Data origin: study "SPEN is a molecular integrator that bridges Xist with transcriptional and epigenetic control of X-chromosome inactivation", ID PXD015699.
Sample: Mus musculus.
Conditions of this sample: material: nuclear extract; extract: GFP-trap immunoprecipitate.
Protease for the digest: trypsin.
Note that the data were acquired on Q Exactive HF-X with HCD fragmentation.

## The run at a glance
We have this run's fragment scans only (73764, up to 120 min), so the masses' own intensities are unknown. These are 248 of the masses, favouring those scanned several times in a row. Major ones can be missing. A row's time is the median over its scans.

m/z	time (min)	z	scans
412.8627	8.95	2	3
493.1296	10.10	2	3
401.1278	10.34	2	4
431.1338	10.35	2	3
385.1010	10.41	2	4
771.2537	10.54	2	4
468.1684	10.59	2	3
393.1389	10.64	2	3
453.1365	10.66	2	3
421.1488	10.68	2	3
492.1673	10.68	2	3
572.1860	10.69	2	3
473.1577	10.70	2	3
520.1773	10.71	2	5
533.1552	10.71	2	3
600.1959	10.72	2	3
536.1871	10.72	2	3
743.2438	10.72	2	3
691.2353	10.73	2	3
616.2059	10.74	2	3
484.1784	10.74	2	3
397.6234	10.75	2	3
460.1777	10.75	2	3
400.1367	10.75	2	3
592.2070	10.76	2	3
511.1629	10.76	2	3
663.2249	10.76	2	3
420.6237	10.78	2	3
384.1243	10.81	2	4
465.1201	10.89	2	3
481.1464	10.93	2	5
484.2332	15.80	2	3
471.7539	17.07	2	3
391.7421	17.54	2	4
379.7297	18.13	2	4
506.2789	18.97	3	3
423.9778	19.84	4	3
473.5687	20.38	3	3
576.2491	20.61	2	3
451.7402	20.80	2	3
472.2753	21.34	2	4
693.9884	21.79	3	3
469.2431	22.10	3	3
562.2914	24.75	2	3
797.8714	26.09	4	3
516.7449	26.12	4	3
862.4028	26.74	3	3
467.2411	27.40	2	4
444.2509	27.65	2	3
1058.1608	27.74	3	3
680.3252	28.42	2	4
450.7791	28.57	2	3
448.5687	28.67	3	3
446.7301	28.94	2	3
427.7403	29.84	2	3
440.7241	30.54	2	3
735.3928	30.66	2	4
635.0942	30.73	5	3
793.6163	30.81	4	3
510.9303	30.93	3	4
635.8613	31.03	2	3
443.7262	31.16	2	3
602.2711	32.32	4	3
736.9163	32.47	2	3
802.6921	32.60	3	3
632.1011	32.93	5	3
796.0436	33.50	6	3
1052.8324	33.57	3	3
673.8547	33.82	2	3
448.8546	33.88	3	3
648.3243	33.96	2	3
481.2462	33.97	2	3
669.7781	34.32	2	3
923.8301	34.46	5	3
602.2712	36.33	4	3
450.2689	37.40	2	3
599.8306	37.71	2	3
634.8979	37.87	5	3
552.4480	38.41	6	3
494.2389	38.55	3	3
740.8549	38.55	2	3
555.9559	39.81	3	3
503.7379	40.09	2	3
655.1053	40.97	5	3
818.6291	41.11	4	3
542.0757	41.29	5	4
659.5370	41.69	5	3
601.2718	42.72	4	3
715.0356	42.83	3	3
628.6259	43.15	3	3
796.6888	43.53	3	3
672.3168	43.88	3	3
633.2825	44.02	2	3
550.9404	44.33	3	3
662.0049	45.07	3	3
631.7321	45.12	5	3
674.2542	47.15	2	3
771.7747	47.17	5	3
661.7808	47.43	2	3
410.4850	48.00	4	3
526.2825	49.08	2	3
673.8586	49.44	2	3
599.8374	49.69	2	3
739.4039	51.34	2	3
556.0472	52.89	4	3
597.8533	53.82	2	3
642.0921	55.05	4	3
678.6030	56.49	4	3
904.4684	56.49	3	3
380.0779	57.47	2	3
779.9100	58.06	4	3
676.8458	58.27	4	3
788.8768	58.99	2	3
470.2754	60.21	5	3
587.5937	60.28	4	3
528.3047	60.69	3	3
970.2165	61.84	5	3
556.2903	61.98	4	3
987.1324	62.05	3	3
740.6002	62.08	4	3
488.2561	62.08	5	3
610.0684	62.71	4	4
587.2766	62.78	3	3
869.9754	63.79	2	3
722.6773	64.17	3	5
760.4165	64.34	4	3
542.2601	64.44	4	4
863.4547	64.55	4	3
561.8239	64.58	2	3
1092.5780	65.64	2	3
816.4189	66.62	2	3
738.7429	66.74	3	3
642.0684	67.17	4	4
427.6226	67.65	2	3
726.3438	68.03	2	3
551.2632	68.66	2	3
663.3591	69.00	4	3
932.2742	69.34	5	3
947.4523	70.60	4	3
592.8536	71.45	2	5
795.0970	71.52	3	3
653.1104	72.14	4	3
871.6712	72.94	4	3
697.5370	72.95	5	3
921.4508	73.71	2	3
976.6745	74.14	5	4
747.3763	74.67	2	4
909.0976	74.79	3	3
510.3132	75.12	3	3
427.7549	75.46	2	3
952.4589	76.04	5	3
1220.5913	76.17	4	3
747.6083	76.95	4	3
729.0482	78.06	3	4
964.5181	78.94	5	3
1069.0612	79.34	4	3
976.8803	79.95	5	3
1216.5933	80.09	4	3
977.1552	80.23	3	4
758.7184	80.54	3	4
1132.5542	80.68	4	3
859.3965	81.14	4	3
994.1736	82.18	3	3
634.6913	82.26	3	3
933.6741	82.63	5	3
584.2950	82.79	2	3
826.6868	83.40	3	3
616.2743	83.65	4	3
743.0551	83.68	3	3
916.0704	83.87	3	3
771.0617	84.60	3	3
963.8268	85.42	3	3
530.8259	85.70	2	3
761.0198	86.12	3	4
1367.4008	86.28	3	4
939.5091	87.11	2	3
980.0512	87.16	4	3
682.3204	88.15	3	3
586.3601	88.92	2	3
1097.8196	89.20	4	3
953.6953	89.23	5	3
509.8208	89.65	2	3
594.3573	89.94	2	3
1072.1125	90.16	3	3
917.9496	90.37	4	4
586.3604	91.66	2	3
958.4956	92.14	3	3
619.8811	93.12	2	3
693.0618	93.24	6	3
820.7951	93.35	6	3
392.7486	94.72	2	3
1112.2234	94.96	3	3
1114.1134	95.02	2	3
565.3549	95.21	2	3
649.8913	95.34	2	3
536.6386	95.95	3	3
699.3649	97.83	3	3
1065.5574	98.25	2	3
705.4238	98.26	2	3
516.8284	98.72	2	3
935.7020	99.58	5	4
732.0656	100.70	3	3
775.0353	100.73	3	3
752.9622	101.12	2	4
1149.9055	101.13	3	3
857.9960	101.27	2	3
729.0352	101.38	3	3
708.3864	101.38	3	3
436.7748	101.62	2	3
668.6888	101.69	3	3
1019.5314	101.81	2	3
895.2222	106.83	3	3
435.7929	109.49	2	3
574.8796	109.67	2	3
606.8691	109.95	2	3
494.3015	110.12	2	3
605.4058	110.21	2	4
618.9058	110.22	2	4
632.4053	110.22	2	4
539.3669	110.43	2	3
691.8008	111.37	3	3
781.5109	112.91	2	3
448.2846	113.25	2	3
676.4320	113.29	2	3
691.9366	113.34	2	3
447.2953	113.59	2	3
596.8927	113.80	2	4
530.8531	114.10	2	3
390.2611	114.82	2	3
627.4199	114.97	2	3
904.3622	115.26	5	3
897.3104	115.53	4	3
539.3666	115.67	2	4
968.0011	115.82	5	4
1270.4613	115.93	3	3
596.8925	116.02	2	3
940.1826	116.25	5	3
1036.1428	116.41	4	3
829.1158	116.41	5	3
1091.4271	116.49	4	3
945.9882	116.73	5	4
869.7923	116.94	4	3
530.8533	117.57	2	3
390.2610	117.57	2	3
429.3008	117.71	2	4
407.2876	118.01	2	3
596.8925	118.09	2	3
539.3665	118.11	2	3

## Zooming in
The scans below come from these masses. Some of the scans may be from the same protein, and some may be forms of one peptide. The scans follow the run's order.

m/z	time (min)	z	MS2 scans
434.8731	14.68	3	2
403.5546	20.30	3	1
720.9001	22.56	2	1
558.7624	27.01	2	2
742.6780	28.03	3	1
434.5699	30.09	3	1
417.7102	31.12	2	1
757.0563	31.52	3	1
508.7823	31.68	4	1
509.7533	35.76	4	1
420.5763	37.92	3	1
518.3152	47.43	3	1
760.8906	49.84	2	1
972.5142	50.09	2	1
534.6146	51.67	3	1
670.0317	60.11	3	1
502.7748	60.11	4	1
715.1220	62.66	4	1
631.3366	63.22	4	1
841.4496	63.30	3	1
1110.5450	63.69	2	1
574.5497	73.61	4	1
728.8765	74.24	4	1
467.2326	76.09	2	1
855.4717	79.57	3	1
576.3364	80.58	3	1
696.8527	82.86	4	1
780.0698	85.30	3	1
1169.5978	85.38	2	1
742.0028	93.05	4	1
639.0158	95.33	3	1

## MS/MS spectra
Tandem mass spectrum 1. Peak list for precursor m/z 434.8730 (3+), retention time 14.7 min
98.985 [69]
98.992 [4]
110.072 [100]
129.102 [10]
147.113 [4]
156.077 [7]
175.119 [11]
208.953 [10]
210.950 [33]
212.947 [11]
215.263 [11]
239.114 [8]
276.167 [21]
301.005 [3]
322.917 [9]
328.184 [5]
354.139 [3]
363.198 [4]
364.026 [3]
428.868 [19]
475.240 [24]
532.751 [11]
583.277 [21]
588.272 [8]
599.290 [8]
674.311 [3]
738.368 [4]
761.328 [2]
Matched peaks:
  175.119 y1
  276.167 y2
  599.290 y5
  475.240 y8++
  532.751 y9++
  583.277 y10++
  239.114 b2
  354.139 b3
  738.368 y6-NH3
  428.868 precursor-H2O+++
  110.072 immonium H
Ranked matches:
* HTDGHRHGETR, confident
Protein: ATP-dependent RNA helicase DDX42 (Ddx42, Q810A7)

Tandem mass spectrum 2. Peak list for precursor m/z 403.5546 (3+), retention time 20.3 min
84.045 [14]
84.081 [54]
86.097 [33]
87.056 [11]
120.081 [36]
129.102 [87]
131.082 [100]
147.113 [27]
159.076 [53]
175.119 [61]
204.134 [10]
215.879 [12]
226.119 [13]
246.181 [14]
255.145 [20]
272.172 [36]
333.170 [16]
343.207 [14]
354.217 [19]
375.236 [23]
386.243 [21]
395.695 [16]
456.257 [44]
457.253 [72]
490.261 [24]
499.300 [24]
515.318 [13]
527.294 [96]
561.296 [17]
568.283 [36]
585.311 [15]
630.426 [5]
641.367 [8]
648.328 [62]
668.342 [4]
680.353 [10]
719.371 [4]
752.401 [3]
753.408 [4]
Matched peaks:
  175.119 y1
  272.172 y2
  343.207 y3
  457.253 y4
  585.311 y5
  753.408 y7
  456.257 b4
  527.294 b5
  752.401 b7
  255.145 y2-NH3
  568.283 y5-NH3
  333.170 y6-NH3++
  499.300 a5
  84.045 immonium E-H2O
  86.097 immonium L/I
  87.056 immonium N
Ranked matches:
* LRGEAPQNAPR, confident
Protein: TRIO and F-actin-binding protein (Triobp, Q99KW3)
Likely interfering peptide: SASADLSR [z=2] - b2 159.076, y3 375.236, y4 490.261, y5 561.296, y6 648.328, y7 719.371

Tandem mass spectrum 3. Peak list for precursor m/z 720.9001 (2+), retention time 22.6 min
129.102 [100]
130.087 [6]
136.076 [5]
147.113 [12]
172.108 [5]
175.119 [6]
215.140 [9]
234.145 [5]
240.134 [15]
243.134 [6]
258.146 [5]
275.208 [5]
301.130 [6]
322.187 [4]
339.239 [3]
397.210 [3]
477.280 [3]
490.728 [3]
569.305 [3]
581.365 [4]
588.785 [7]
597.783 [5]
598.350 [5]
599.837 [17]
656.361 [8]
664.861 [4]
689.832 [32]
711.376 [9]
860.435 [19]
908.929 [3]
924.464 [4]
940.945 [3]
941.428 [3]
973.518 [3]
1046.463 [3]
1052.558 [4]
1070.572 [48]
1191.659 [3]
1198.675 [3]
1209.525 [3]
Matched peaks:
  147.113 y1
  275.208 y2
  860.435 y7
  973.518 y8
  1070.572 y9
  1198.675 y10
  599.837 y10++
  243.134 b2
  581.365 b5
  129.102 y1-H2O
  130.087 y1-NH3
  1052.558 y9-H2O
  215.140 a2
  339.239 int(KPL)
Ranked matches:
* LEKPLPETEEKK, confident
Protein: Remodeling and spacing factor 1 (Rsf1, E9PWW9)
Likely interfering peptide: SIRPDNM(ox)SEYSK [z=2] - y2 234.145, y3 397.210, b5 569.305, b9 1046.463, b10 1209.525

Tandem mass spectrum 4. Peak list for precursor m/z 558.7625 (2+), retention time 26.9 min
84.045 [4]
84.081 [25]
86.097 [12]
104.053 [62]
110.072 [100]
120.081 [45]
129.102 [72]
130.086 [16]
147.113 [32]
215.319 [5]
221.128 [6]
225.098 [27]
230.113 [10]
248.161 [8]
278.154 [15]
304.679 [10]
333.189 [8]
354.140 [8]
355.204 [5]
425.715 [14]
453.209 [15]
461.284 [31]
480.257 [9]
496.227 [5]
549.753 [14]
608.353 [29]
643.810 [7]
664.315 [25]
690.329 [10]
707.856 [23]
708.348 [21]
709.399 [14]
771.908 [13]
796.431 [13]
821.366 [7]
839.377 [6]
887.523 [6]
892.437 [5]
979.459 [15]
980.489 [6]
Matched peaks:
  147.113 y1
  278.154 y2
  496.227 y4
  664.315 y6
  979.459 y9
  225.098 b2
  354.140 b3
  453.209 b4
  839.377 b8
  129.102 y1-H2O
  130.086 y1-NH3
  821.366 b8-H2O
  549.753 precursor-H2O++
  84.045 immonium E-H2O
  84.081 immonium K-NH3
  104.053 immonium M
  110.072 immonium H
Ranked matches:
* HSEVPASMMK, confident
Protein: LINE-1 type transposase domain-containing protein 1 (L1td1, Q587J6)

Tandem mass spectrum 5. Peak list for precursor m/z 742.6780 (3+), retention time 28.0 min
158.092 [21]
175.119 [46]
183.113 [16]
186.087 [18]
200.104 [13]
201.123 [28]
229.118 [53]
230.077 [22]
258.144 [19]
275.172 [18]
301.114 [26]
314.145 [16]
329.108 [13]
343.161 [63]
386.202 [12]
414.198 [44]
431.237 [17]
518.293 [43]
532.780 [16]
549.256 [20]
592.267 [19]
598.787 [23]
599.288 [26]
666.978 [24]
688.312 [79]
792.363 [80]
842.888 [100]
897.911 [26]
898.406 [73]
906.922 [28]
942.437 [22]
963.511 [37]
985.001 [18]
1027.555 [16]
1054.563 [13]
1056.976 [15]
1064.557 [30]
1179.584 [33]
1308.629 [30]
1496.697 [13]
Matched peaks:
  275.172 y2
  518.293 y5
  963.511 y9
  1064.557 y10
  532.780 y10++
  1179.584 y11
  1308.629 y12
  1496.697 y14
  792.363 y15++
  842.888 y16++
  906.922 y17++
  942.437 y18++
  1056.976 y20++
  229.118 b2
  343.161 b3
  414.198 b4
  258.144 y2-NH3
  897.911 y17-H2O++
  898.406 y17-NH3++
  201.123 a2
  386.202 a4
  158.092 int(NA-CO)
  186.087 int(NA)
  200.104 int(AQ)
  230.077 int(DN)
  301.114 int(DNA)
  314.145 int(NAQ)
Ranked matches:
* LDNAQTSGMEDTSETKGSVQK, confident
Protein: Remodeling and spacing factor 1 (Rsf1, E9PWW9)

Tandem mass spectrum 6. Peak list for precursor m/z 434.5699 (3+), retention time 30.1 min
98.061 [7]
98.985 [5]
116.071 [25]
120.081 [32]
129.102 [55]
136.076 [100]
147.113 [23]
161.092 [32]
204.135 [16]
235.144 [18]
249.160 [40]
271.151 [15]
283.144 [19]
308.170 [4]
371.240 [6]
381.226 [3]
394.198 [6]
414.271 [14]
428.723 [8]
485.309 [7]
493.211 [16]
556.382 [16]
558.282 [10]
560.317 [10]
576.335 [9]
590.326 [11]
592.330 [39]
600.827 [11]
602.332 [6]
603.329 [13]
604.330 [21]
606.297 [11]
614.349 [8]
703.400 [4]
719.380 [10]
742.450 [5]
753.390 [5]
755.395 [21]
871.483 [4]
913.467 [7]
Matched peaks:
  147.113 y1
  204.135 y2
  414.271 y4
  485.309 y5
  614.349 y6
  742.450 y7
  871.483 y8
  600.827 y11++
  129.102 y1-H2O
  161.092 a2
Ranked matches:
* TSELEKEAPLGK, confident
Protein: Remodeling and spacing factor 1 (Rsf1, E9PWW9)

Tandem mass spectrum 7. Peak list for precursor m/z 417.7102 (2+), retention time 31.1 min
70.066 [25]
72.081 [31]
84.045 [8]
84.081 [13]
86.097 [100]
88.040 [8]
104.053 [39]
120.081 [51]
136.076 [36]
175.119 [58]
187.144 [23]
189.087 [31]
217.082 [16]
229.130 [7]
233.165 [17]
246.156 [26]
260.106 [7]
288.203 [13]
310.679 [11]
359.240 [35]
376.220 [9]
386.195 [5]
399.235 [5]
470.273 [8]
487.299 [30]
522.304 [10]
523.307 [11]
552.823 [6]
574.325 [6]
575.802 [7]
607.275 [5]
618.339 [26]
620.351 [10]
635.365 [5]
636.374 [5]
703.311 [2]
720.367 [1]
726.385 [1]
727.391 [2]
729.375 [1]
Matched peaks:
  175.119 y1
  246.156 y2
  359.240 y3
  487.299 y4
  618.339 y5
  217.082 b2
  229.130 y2-NH3
  470.273 y4-NH3
  88.040 a1
  189.087 a2
  260.106 int(MQ)
  84.045 immonium Q-NH3
  86.097 immonium L/I
  104.053 immonium M
Ranked matches:
* DTMQLAR, confident
Protein: LINE-1 type transposase domain-containing protein 1 (L1td1, Q587J6)

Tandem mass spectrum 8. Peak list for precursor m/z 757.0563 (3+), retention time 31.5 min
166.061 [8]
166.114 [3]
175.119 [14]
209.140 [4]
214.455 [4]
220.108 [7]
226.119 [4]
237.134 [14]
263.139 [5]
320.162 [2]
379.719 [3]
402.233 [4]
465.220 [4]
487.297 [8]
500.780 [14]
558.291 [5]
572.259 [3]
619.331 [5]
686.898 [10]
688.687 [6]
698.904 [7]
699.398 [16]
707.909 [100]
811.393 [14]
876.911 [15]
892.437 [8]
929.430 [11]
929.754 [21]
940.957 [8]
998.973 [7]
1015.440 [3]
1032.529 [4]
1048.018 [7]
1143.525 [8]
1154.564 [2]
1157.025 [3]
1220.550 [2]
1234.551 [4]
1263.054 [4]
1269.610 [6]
Matched peaks:
  175.119 y1
  487.297 y4
  379.719 y6++
  500.780 y8++
  558.291 y9++
  1154.564 b10
  1269.610 b11
  1048.018 b18++
  1032.529 y17-NH3++
Ranked matches:
* STPERPTKQEDLERDLAQR, fairly confident
Protein: TRIO and F-actin-binding protein (Triobp, Q99KW3)

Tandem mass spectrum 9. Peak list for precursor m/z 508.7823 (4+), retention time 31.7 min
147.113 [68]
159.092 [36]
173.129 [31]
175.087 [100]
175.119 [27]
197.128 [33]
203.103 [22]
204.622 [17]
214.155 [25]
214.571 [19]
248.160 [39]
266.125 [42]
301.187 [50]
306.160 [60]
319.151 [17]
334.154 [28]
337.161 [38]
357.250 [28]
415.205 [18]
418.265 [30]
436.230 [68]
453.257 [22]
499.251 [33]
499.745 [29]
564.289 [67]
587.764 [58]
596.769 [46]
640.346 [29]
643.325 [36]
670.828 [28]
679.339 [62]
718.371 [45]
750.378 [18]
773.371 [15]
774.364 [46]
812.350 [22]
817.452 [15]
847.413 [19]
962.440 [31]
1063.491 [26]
Matched peaks:
  147.113 y1
  357.250 y3
  640.346 y16+++
Ranked matches:
* IIREESDSFKENVKPIK, tentative
Protein: Remodeling and spacing factor 1 (Rsf1, E9PWW9), if the peptide is right
Likely interfering peptide: FWETDESSKDGPK [z=3] - y3 301.187, b2 334.154, y7 718.371, y8 847.413, y9 962.440, y10 1063.491

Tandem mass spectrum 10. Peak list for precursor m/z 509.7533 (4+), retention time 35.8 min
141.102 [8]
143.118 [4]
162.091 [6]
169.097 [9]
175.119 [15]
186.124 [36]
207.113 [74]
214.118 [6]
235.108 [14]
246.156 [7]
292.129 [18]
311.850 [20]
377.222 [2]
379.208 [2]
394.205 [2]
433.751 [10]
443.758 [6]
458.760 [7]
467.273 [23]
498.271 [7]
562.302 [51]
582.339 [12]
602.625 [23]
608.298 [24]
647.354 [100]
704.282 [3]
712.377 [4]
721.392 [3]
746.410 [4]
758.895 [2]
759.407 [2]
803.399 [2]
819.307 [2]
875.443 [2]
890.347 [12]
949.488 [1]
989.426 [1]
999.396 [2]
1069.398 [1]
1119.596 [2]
Matched peaks: no ion series assigned
Ranked matches: unknown

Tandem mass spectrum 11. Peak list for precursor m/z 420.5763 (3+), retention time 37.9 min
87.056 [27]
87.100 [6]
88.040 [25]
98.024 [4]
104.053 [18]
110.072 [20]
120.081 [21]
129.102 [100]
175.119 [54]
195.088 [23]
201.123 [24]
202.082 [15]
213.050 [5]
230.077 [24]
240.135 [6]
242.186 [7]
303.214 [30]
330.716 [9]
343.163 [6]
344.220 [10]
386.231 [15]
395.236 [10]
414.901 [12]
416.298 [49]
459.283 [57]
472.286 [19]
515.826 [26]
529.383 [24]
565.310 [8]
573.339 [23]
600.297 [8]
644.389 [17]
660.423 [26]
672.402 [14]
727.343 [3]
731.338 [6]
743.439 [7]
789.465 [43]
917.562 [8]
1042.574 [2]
Matched peaks:
  175.119 y1
  303.214 y2
  416.298 y3
  529.383 y4
  660.423 y5
  330.716 y5++
  789.465 y6
  395.236 y6++
  917.562 y7
  459.283 y7++
  515.826 y8++
  344.220 y8+++
  573.339 y9++
  230.077 b2
  343.163 b3
  600.297 b5
  731.338 b6
  386.231 y6-H2O++
  213.050 b2-NH3
  87.056 a1
  202.082 a2
  414.901 precursor-NH3+++
  242.186 int(IK)
  88.040 immonium D
  104.053 immonium M
Ranked matches:
* NDIKEMLLKR, confident
Protein: LINE-1 type transposase domain-containing protein 1 (L1td1, Q587J6)

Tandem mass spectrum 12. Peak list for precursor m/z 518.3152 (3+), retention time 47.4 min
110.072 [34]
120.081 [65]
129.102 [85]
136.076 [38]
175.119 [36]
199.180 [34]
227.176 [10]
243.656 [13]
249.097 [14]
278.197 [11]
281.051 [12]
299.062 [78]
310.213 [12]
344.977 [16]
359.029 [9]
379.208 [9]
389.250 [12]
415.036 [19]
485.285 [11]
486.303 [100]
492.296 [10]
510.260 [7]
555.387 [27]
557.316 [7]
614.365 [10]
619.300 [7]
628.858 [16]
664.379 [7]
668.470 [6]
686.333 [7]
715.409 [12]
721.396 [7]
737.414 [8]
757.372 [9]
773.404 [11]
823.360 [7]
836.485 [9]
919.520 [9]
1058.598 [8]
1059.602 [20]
Matched peaks:
  555.387 y5
  278.197 y5++
  668.470 y6
  686.333 b6
  757.372 b7
  129.102 y1-H2O
Ranked matches:
* ADEKELAKLPVIVK, fairly confident
Protein: Remodeling and spacing factor 1 (Rsf1, E9PWW9)
Likely interfering peptide: LLQHPFVTQPLTR [z=3] - y1 175.119, b2 227.176, y3 389.250, y4 486.303, b4 492.296, y5 614.365, y6 715.409, y9 1058.598

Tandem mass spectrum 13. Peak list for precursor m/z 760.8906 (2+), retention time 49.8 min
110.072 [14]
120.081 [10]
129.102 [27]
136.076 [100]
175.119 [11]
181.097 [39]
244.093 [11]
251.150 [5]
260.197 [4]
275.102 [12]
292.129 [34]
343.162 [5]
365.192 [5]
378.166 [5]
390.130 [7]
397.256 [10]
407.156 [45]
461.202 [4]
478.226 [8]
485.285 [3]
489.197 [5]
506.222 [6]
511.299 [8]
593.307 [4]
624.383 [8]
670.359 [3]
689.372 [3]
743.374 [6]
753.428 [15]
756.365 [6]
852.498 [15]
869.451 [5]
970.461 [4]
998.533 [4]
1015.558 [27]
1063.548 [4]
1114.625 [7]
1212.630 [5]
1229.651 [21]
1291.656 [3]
Matched peaks:
  260.197 y2
  397.256 y3
  511.299 y4
  624.383 y5
  753.428 y6
  852.498 y7
  1015.558 y8
  1114.625 y9
  1229.651 y10
  292.129 b2
  407.156 b3
  506.222 b4
  129.102 y1-H2O
  998.533 y8-NH3
  1212.630 y10-NH3
  670.359 y11-H2O++
  275.102 b2-NH3
  390.130 b3-NH3
  489.197 b4-NH3
  244.093 int(QD)
  251.150 int(HI)
  343.162 int(QDV)
  365.192 int(LNH)
  378.166 int(DVY)
  110.072 immonium H
  136.076 immonium Y
Ranked matches:
* YQDVYVELNHIK, confident
Protein: TRIO and F-actin-binding protein (Triobp, Q99KW3)

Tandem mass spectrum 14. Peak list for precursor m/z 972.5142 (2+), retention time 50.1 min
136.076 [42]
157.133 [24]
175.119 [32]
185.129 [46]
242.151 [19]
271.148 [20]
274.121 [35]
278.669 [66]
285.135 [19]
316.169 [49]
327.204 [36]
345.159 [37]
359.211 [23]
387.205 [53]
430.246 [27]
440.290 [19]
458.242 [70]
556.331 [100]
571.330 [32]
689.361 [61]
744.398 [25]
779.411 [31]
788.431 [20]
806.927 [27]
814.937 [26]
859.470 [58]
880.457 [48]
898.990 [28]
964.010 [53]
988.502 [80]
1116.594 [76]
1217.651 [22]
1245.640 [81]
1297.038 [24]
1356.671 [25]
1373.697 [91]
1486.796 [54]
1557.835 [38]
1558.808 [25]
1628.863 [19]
Matched peaks:
  689.361 y6
  788.431 y7
  859.470 y8
  988.502 y9
  1116.594 y10
  1245.640 y11
  1373.697 y12
  1486.796 y13
  1557.835 y14
  779.411 y14++
  1628.863 y15
  814.937 y15++
  880.457 y16++
  185.129 b2
  316.169 b3
  387.205 b4
  458.242 b5
  571.330 b6
  806.927 b15++
  898.990 b17++
  1356.671 y12-NH3
  157.133 a2
  359.211 a4
  430.246 a5
  964.010 precursor-NH3++
  242.151 int(LQ)
  274.121 int(AMA)
  345.159 int(AMAA)
Ranked matches:
* LAMAALQEKEAVRNSLAE, confident
Protein: TRIO and F-actin-binding protein (Triobp, Q99KW3)

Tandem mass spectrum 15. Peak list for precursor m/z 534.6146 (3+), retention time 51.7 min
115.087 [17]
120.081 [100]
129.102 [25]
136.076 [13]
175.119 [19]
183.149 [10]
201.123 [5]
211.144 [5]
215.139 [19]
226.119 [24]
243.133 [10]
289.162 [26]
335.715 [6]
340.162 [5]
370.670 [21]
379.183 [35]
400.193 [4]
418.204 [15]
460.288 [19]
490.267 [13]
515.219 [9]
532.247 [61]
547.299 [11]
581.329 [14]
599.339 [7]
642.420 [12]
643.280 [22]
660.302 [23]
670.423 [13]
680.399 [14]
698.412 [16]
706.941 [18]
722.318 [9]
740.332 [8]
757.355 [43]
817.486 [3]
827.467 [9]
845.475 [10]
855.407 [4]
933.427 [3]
Matched peaks:
  175.119 y1
  289.162 y3
  418.204 y4
  532.247 y5
  660.302 y6
  757.355 y7
  379.183 y7++
  243.133 b2
  599.339 b5
  698.412 b6
  845.475 b7
  400.193 y4-H2O
  515.219 y5-NH3
  643.280 y6-NH3
  740.332 y7-NH3
  370.670 y7-NH3++
  581.329 b5-H2O
  680.399 b6-H2O
  827.467 b7-H2O
  215.139 a2
  817.486 a7
  226.119 int(PQ)
  340.162 int(PQN)
  490.267 int(KDVF)
  120.081 immonium F
Ranked matches:
* ELLKDVFPQNEGGR, confident
Protein: LINE-1 type transposase domain-containing protein 1 (L1td1, Q587J6)

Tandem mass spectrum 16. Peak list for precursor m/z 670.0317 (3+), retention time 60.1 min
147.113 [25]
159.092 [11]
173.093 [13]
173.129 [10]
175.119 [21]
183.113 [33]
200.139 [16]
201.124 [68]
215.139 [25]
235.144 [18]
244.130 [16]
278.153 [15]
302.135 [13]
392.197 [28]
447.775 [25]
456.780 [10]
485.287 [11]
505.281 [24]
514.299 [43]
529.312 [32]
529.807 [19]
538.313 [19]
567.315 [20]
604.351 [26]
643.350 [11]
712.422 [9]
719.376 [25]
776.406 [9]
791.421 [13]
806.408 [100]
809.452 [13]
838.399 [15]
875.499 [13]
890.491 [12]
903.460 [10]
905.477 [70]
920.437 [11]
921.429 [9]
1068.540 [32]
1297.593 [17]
Matched peaks:
  147.113 y1
  278.153 y2
  392.197 y3
  505.281 y4
  604.351 y5
  719.376 y6
  806.408 y7
  905.477 y8
  1068.540 y9
  890.491 y15++
  567.315 b5-H2O
  809.452 b7-H2O
  201.124 a2
  244.130 int(DK)
  302.135 int(VSD)
Ranked matches:
* EVDKIKNIYVSDVLNMK, confident
Protein: LINE-1 type transposase domain-containing protein 1 (L1td1, Q587J6)

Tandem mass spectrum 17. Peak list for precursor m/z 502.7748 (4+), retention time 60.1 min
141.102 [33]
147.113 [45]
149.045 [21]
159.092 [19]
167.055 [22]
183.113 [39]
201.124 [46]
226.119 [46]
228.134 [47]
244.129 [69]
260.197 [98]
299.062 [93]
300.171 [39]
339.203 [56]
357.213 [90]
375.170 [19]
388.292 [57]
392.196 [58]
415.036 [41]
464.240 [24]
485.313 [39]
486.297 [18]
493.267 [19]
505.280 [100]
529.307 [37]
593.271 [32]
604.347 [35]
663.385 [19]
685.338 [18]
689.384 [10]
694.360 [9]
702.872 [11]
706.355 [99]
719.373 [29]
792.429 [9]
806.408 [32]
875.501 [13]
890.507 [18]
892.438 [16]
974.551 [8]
Same neutral mass as scan 16, at another charge and at about the same time. Shared peaks include scan 16's y1, y3, y4, y5, y6 and y7.
Matched peaks:
  147.113 y1
  392.196 y3
  505.280 y4
  604.347 y5
  719.373 y6
  806.408 y7
  357.213 b6++
  702.872 b12++
  375.170 y3-NH3
  694.360 b12-NH3++
  201.124 a2
Ranked matches:
* EVDKIKNIYVSDVLNMK, fairly confident
Protein: LINE-1 type transposase domain-containing protein 1 (L1td1, Q587J6)

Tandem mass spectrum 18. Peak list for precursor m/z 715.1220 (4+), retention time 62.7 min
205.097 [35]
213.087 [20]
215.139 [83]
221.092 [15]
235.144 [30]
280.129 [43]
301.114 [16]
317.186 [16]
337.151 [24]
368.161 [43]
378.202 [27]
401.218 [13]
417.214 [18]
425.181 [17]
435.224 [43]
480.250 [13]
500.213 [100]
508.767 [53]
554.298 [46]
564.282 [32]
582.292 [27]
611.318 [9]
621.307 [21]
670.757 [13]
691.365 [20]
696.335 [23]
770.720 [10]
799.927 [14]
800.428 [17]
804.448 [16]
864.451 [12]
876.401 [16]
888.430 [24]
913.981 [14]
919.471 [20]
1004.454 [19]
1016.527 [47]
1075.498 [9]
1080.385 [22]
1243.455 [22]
Matched peaks:
  691.365 y6
  804.448 y7
  919.471 y8
  1016.527 y9
  508.767 y9++
  888.430 b8
Ranked matches:
* TSELEKEAPLGKGIDSSVPDIESLSQK, tentative
Protein: Remodeling and spacing factor 1 (Rsf1, E9PWW9), if the peptide is right

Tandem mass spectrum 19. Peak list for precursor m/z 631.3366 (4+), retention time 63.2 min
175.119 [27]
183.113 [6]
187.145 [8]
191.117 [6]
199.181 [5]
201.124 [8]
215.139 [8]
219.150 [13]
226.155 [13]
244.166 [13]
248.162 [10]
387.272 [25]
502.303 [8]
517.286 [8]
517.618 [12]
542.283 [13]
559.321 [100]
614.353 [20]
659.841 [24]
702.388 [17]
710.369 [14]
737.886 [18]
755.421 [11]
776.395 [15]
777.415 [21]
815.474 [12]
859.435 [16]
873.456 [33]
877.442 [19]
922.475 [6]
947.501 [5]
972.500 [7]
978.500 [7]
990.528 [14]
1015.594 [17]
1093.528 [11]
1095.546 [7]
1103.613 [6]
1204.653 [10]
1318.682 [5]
Matched peaks:
  175.119 y1
  387.272 y3
  502.303 y4
  559.321 y5
  978.500 y9
  1093.528 y10
  1318.682 y12
  659.841 y12++
  710.369 y13++
  776.395 b8
  877.442 b9
  990.528 b10
  1103.613 b11
  1204.653 b12
  873.456 b17++
  859.435 b9-H2O
  187.145 int(TL-CO)
  215.139 int(TL)
  226.155 int(PK)
Ranked matches:
* AGEKGVAYTLLTPKDSNFAGDLVR, confident
Protein: ATP-dependent RNA helicase DDX42 (Ddx42, Q810A7)

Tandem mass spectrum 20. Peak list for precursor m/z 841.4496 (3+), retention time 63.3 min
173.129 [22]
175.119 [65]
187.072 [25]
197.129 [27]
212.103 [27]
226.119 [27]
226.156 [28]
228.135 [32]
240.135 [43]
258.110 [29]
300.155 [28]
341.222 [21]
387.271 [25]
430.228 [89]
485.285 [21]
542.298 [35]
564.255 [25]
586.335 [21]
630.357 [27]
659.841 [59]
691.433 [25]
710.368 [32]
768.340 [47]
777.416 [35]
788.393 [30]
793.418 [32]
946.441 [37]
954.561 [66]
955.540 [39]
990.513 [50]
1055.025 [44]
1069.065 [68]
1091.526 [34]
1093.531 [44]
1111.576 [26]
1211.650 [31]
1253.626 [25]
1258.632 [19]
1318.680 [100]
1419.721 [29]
Same neutral mass as scan 19, in a different charge state and at about the same time. Shared peaks include scan 19's b10, y1, y3, y10, y12, y12++ and y13++.
Matched peaks:
  175.119 y1
  387.271 y3
  630.357 y6
  777.416 y7
  1093.531 y10
  1318.680 y12
  659.841 y12++
  1419.721 y13
  710.368 y13++
  1069.065 y20++
  258.110 b3
  542.298 b6
  990.513 b10
  187.072 int(GE)
  226.156 int(PK)
  228.135 int(GVA)
Ranked matches:
* AGEKGVAYTLLTPKDSNFAGDLVR, fairly confident
Protein: ATP-dependent RNA helicase DDX42 (Ddx42, Q810A7)

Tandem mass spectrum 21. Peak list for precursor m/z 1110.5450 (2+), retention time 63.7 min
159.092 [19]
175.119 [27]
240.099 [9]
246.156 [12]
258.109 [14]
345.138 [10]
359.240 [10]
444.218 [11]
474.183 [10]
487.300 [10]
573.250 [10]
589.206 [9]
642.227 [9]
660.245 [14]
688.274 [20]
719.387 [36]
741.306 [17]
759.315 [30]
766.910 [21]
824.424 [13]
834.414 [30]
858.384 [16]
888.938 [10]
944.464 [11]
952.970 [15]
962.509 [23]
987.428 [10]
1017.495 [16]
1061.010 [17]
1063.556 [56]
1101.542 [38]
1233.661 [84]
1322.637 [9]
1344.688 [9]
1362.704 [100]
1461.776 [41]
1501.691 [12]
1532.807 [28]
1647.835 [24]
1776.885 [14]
Compared with scan 7, this peptide measures about 1385.67 Da heavier. Recurring here: scan 7's y1, y2, y3 and y4.
Matched peaks:
  175.119 y1
  246.156 y2
  359.240 y3
  487.300 y4
  719.387 y6
  834.414 y7
  962.509 y8
  1063.556 y9
  1233.661 y11
  1362.704 y12
  1461.776 y13
  1532.807 y14
  766.910 y14++
  1647.835 y15
  824.424 y15++
  1776.885 y16
  888.938 y16++
  952.970 y17++
  1017.495 y18++
  1061.010 y19++
  573.250 b5
  688.274 b6
  759.315 b7
  858.384 b8
  987.428 b9
  1501.691 b14
  1344.688 y12-H2O
  944.464 y17-NH3++
  741.306 b7-H2O
  1101.542 precursor-H2O++
  240.099 int(EQ-H2O)
  258.109 int(EQ)
  345.138 int(SEQ)
  474.183 int(SEQE)
Ranked matches:
* VSEQEDAVEGLTKDTMQLAR, confident
Protein: LINE-1 type transposase domain-containing protein 1 (L1td1, Q587J6)

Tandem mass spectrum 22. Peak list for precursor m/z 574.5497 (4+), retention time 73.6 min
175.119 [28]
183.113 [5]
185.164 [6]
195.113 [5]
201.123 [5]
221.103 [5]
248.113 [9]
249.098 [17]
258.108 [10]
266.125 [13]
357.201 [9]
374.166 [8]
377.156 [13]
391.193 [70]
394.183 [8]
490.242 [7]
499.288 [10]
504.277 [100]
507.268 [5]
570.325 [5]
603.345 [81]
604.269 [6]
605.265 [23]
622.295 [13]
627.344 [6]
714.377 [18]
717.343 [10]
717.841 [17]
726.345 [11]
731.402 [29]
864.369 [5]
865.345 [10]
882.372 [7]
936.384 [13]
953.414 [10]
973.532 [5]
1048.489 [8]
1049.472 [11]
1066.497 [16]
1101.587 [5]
Matched peaks:
  175.119 y1
  391.193 y3
  504.277 y4
  603.345 y5
  731.402 y6
  973.532 y8
  1101.587 y9
  266.125 b2
  394.183 b3
  507.268 b4
  622.295 b5
  882.372 b7
  953.414 b8
  1066.497 b9
  726.345 b12++
  374.166 y3-NH3
  714.377 y6-NH3
  357.201 y6-H2O++
  248.113 b2-H2O
  249.098 b2-NH3
  377.156 b3-NH3
  490.242 b4-NH3
  605.265 b5-NH3
  864.369 b7-H2O
  865.345 b7-NH3
  936.384 b8-NH3
  1048.489 b9-H2O
  1049.472 b9-NH3
  717.343 b12-H2O++
  717.841 b12-NH3++
  183.113 int(LS-H2O)
  201.123 int(LS)
  258.108 int(QE)
  499.288 int(LKQE)
Ranked matches:
* QHQLDMEALKQELQVLSER, confident
Protein: TRIO and F-actin-binding protein (Triobp, Q99KW3)

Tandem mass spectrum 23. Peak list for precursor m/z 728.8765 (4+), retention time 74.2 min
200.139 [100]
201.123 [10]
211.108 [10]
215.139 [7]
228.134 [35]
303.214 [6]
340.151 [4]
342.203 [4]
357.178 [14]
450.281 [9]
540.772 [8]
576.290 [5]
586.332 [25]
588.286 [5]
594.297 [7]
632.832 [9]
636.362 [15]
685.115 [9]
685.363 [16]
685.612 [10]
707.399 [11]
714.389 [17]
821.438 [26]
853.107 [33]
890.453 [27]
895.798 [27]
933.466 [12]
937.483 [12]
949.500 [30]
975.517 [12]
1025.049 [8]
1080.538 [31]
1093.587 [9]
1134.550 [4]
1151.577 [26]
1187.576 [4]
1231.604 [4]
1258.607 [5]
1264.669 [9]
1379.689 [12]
Matched peaks:
  303.214 y2
  450.281 y3
  636.362 y4
  707.399 y5
  821.438 y6
  949.500 y7
  1080.538 y8
  540.772 y8++
  1151.577 y9
  576.290 y9++
  1264.669 y10
  632.832 y10++
  1379.689 y11
  975.517 y16++
  1025.049 y17++
  1093.587 y18++
  895.798 y23+++
  228.134 b2
  357.178 b3
  1134.550 y9-NH3
  211.108 b2-NH3
  340.151 b3-NH3
  200.139 a2
  342.203 int(LLD)
Ranked matches:
* NLEGANQHVSKELLDLAMQNAWFRK, confident
Protein: ATP-dependent RNA helicase DDX42 (Ddx42, Q810A7)

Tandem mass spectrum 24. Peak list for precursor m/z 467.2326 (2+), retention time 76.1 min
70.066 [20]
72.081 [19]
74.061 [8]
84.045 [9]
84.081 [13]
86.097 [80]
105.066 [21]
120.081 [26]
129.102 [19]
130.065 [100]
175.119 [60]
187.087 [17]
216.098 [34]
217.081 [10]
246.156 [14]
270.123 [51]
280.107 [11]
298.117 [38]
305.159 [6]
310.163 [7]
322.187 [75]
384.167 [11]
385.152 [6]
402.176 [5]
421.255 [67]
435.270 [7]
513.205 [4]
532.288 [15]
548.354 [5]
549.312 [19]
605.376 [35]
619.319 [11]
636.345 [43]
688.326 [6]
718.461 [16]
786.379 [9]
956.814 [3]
Matched peaks:
  175.119 y1
  322.187 y2
  421.255 y3
  549.312 y4
  636.345 y5
  298.117 b2
  385.152 b3
  513.205 b4
  305.159 y2-NH3
  532.288 y4-NH3
  619.319 y5-NH3
  310.163 y5-NH3++
  280.107 b2-H2O
  84.045 a1
  270.123 a2
  216.098 int(SQ)
  384.167 int(WSQ-H2O)
  402.176 int(WSQ)
  72.081 immonium V
  120.081 immonium F
Ranked matches:
* (pyro)-QWSQVFR, confident
Protein: LINE-1 type transposase domain-containing protein 1 (L1td1, Q587J6)

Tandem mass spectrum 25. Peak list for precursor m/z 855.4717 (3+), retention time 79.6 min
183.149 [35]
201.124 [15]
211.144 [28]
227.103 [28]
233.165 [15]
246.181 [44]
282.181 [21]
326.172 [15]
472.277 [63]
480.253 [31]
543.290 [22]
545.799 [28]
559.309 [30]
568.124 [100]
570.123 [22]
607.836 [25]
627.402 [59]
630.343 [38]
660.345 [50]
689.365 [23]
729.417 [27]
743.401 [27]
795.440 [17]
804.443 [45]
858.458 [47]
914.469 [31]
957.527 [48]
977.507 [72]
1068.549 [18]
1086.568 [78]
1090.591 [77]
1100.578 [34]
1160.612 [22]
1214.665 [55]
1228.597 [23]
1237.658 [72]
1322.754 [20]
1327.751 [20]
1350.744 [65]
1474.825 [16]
Matched peaks:
  246.181 y2
  472.277 y4
  559.309 y5
  630.343 y6
  729.417 y7
  858.458 y8
  957.527 y9
  1086.568 y10
  1214.665 y11
  607.836 y11++
  1327.751 y12
  1474.825 y13
  543.290 b5
  743.401 b7
  977.507 b9
  1090.591 b10
  545.799 b10++
  1237.658 b11
  1350.744 b12
  804.443 b14++
  1068.549 y10-H2O
  480.253 b9-H2O++
  795.440 b14-H2O++
  1322.754 a12
  201.124 int(SL)
  227.103 int(PE)
  326.172 int(PEV)
Ranked matches:
* RIASDSLSFLFIKEVEVASPEVK, confident
Protein: LINE-1 type transposase domain-containing protein 1 (L1td1, Q587J6)

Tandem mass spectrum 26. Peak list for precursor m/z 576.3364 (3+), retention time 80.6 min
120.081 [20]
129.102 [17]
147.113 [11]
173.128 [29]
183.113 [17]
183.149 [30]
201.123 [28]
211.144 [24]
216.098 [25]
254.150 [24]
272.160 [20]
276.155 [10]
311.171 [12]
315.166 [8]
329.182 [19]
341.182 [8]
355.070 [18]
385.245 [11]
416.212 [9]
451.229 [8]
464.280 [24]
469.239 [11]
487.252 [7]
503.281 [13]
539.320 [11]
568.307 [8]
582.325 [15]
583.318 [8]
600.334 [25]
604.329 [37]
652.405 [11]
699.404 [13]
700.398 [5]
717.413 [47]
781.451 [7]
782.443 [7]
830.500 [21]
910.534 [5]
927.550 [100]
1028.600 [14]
Matched peaks:
  147.113 y1
  276.155 y2
  503.281 y4
  604.329 y5
  717.413 y6
  830.500 y7
  927.550 y8
  464.280 y8++
  1028.600 y9
  201.123 b2
  272.160 b3
  385.245 b4
  600.334 b6
  699.404 b7
  129.102 y1-H2O
  183.113 b2-H2O
  254.150 b3-H2O
  582.325 b6-H2O
  782.443 b8-H2O
  173.128 a2
  183.149 int(PL-CO)
  211.144 int(PL)
  216.098 int(SQ)
  311.171 int(LSQ-H2O)
  315.166 int(SQV)
  329.182 int(LSQ)
  416.212 int(SQVT)
  539.320 int(PLLTN)
  652.405 int(PLLTNI)
Ranked matches:
* LSALSQVTPLLTNIEK, confident
Protein: LINE-1 type transposase domain-containing protein 1 (L1td1, Q587J6)

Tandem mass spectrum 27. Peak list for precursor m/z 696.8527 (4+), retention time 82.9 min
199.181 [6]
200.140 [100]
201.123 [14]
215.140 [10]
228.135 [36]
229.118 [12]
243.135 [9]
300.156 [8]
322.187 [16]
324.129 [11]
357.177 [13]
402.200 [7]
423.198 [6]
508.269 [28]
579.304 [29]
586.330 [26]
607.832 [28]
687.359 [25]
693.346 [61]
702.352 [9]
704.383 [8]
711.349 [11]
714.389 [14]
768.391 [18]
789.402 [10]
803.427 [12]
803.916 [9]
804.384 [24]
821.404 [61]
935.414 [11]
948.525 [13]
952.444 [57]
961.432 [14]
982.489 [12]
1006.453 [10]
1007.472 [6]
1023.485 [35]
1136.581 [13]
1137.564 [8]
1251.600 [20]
Compared with scan 23, the neutral mass is about 128.10 Da lighter. The peaks in common include that scan's b2 and b3. Shifted by that mass: that scan's y3 to 322.187 (y2 here), y4 to 508.269 (y3 here), y5 to 579.304 (y4 here), y6 to 693.346 (y5 here), y7 to 821.404 (y6 here).
Matched peaks:
  322.187 y2
  508.269 y3
  579.304 y4
  693.346 y5
  821.404 y6
  952.444 y7
  1023.485 y8
  1136.581 y9
  1251.600 y10
  803.916 y13++
  228.135 b2
  357.177 b3
  982.489 b18++
  804.384 y6-NH3
  935.414 y7-NH3
  1006.453 y8-NH3
  702.352 b13-NH3++
  200.140 a2
  201.123 int(LD-CO)
  215.140 int(LE-CO)
  229.118 int(LD)
  243.135 int(LE)
  300.156 int(LEG)
Ranked matches:
* NLEGANQHVSKELLDLAMQNAWFR, confident
Protein: ATP-dependent RNA helicase DDX42 (Ddx42, Q810A7)

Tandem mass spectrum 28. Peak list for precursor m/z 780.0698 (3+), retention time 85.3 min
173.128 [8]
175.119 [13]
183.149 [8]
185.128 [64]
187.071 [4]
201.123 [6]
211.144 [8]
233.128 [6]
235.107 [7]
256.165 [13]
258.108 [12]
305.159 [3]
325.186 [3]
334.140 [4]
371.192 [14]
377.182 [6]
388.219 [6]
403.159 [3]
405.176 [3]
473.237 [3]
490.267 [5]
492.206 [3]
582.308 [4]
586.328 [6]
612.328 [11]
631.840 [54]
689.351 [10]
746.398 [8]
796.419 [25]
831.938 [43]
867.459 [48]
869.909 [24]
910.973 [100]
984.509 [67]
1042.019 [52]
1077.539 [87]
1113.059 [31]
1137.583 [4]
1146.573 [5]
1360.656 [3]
Matched peaks:
  175.119 y1
  582.308 y9++
  631.840 y10++
  689.351 y11++
  796.419 y13++
  831.938 y14++
  867.459 y15++
  910.973 y16++
  984.509 y17++
  1042.019 y18++
  1077.539 y19++
  1113.059 y20++
  185.128 b2
  256.165 b3
  371.192 b4
  305.159 y2-NH3
  1146.573 y9-NH3
  187.071 int(AD)
  235.107 int(FS)
  258.108 int(AAD)
  334.140 int(ADF)
  377.182 int(FSAA)
  405.176 int(AADF)
Ranked matches:
* LAADFSAATLDVGRQWSQVFR, confident
Protein: LINE-1 type transposase domain-containing protein 1 (L1td1, Q587J6)

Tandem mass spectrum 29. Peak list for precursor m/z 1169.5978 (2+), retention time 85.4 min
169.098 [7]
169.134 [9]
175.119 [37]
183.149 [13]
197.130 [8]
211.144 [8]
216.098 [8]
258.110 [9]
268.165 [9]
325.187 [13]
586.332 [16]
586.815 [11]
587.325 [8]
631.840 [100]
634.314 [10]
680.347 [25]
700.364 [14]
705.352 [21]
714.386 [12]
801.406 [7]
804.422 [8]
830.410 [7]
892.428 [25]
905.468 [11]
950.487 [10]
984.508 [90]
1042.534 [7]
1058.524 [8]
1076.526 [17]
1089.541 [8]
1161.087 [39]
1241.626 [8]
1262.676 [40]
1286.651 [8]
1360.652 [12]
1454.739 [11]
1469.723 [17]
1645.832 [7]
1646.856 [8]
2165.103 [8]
Same neutral mass as scan 28, in a different charge state and at about the same time. Shared peaks include scan 28's y1, y10++ and y17++.
Matched peaks:
  175.119 y1
  950.487 y7
  1262.676 y10
  631.840 y10++
  984.508 y17++
  1076.526 b11
  804.422 y6-H2O
  680.347 y11-H2O++
  1645.832 y14-NH3
  830.410 b9-H2O
  1058.524 b11-H2O
  1161.087 precursor-NH3++
  216.098 int(SQ)
  258.110 int(AAD)
Ranked matches:
* LAADFSAATLDVGRQWSQVFR, tentative
Protein: LINE-1 type transposase domain-containing protein 1 (L1td1, Q587J6), if the peptide is right

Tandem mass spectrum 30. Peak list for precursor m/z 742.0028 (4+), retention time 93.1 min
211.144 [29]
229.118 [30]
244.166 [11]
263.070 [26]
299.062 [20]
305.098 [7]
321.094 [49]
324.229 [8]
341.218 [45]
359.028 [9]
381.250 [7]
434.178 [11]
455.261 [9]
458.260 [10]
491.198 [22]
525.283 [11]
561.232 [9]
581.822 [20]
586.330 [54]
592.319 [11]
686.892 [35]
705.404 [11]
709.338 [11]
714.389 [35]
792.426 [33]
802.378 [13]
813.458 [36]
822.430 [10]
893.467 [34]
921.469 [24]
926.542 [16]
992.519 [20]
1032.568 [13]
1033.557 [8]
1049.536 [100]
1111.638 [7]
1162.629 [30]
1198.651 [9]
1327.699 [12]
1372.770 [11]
Matched peaks: no ion series assigned
Ranked matches: no reliable match

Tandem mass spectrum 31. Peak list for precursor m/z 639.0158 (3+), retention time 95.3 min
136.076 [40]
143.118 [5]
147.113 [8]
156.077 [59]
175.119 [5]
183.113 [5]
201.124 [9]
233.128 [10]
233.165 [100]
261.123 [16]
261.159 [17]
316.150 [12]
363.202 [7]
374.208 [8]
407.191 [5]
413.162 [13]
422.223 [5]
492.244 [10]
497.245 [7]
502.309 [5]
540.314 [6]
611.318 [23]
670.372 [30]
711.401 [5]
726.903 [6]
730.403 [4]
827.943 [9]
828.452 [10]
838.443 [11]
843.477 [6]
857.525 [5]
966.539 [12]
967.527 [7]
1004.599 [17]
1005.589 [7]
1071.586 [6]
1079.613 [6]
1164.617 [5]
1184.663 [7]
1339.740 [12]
Matched peaks:
  156.077 y1
  497.245 y4
  838.443 y7
  966.539 y8
  1079.613 y9
  540.314 y9++
  1339.740 y11
  670.372 y11++
  827.943 y14++
  261.159 b2
  233.165 a2
  183.113 int(IS-H2O)
  201.124 int(IS)
  233.128 int(PY-CO)
  261.123 int(PY)
  316.150 int(ISD)
  374.208 int(IPY)
  136.076 immonium Y
  828.452 y14++ isotope
Ranked matches:
* FISDIPYLKDLLNNIH, confident
Protein: LINE-1 type transposase domain-containing protein 1 (L1td1, Q587J6)

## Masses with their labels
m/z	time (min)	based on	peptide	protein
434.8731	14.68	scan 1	HTDGHRHGETR	Ddx42
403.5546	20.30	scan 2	LRGEAPQNAPR	Triobp
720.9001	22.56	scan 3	LEKPLPETEEKK	Rsf1
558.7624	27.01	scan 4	HSEVPASMMK	L1td1
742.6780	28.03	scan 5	LDNAQTSGMEDTSETKGSVQK	Rsf1
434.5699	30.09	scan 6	TSELEKEAPLGK	Rsf1
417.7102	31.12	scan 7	DTMQLAR	L1td1
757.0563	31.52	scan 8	STPERPTKQEDLERDLAQR	Triobp
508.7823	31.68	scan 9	IIREESDSFKENVKPIK (uncertain)	Rsf1, if the peptide is right
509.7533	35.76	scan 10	unlabelled	-
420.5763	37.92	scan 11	NDIKEMLLKR	L1td1
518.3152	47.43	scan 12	ADEKELAKLPVIVK	Rsf1
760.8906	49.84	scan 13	YQDVYVELNHIK	Triobp
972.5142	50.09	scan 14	LAMAALQEKEAVRNSLAE	Triobp
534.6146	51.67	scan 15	ELLKDVFPQNEGGR	L1td1
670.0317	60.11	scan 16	EVDKIKNIYVSDVLNMK	L1td1
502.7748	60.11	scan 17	EVDKIKNIYVSDVLNMK	L1td1
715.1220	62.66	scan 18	TSELEKEAPLGKGIDSSVPDIESLSQK (uncertain)	Rsf1, if the peptide is right
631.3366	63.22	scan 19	AGEKGVAYTLLTPKDSNFAGDLVR	Ddx42
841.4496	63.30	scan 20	AGEKGVAYTLLTPKDSNFAGDLVR	Ddx42
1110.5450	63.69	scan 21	VSEQEDAVEGLTKDTMQLAR	L1td1
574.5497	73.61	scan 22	QHQLDMEALKQELQVLSER	Triobp
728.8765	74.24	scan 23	NLEGANQHVSKELLDLAMQNAWFRK	Ddx42
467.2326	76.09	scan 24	(pyro)-QWSQVFR	L1td1
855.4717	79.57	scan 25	RIASDSLSFLFIKEVEVASPEVK	L1td1
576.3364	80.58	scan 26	LSALSQVTPLLTNIEK	L1td1
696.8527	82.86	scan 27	NLEGANQHVSKELLDLAMQNAWFR	Ddx42
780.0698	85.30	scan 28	LAADFSAATLDVGRQWSQVFR	L1td1
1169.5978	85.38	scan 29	LAADFSAATLDVGRQWSQVFR (uncertain)	L1td1, if the peptide is right
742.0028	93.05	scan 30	unlabelled	-
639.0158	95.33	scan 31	FISDIPYLKDLLNNIH	L1td1

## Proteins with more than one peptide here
- Scans 1, 19, 20, 23 and 27: 4 peptides of ATP-dependent RNA helicase DDX42 (Ddx42, Q810A7). These scans cover residues 592-640 and 848-858 of its 929 residues.
- Scans 2, 8, 13, 14 and 22: 5 peptides of TRIO and F-actin-binding protein (Triobp, Q99KW3). These scans cover residues 1614-1632, 1734-1744, 1840-1858, 1970-1981 and 1997-2014 of its 2014 residues.
- Scans 3, 5, 6 and 12: 4 peptides of Remodeling and spacing factor 1 (Rsf1, E9PWW9). These scans cover residues 286-311, 504-515 and 686-706 of its 1441 residues. Scans 9 and 18 may belong here too.
- Scans 4, 7, 11, 15, 16, 17, 21, 24, 25, 26, 28 and 31: 11 peptides of LINE-1 type transposase domain-containing protein 1 (L1td1, Q587J6). These scans cover residues 35-44, 66-75, 205-225, 271-284, 305-327, 494-509, 549-565, 582-601 and 767-782 of its 782 residues. Scan 29 may belong here too.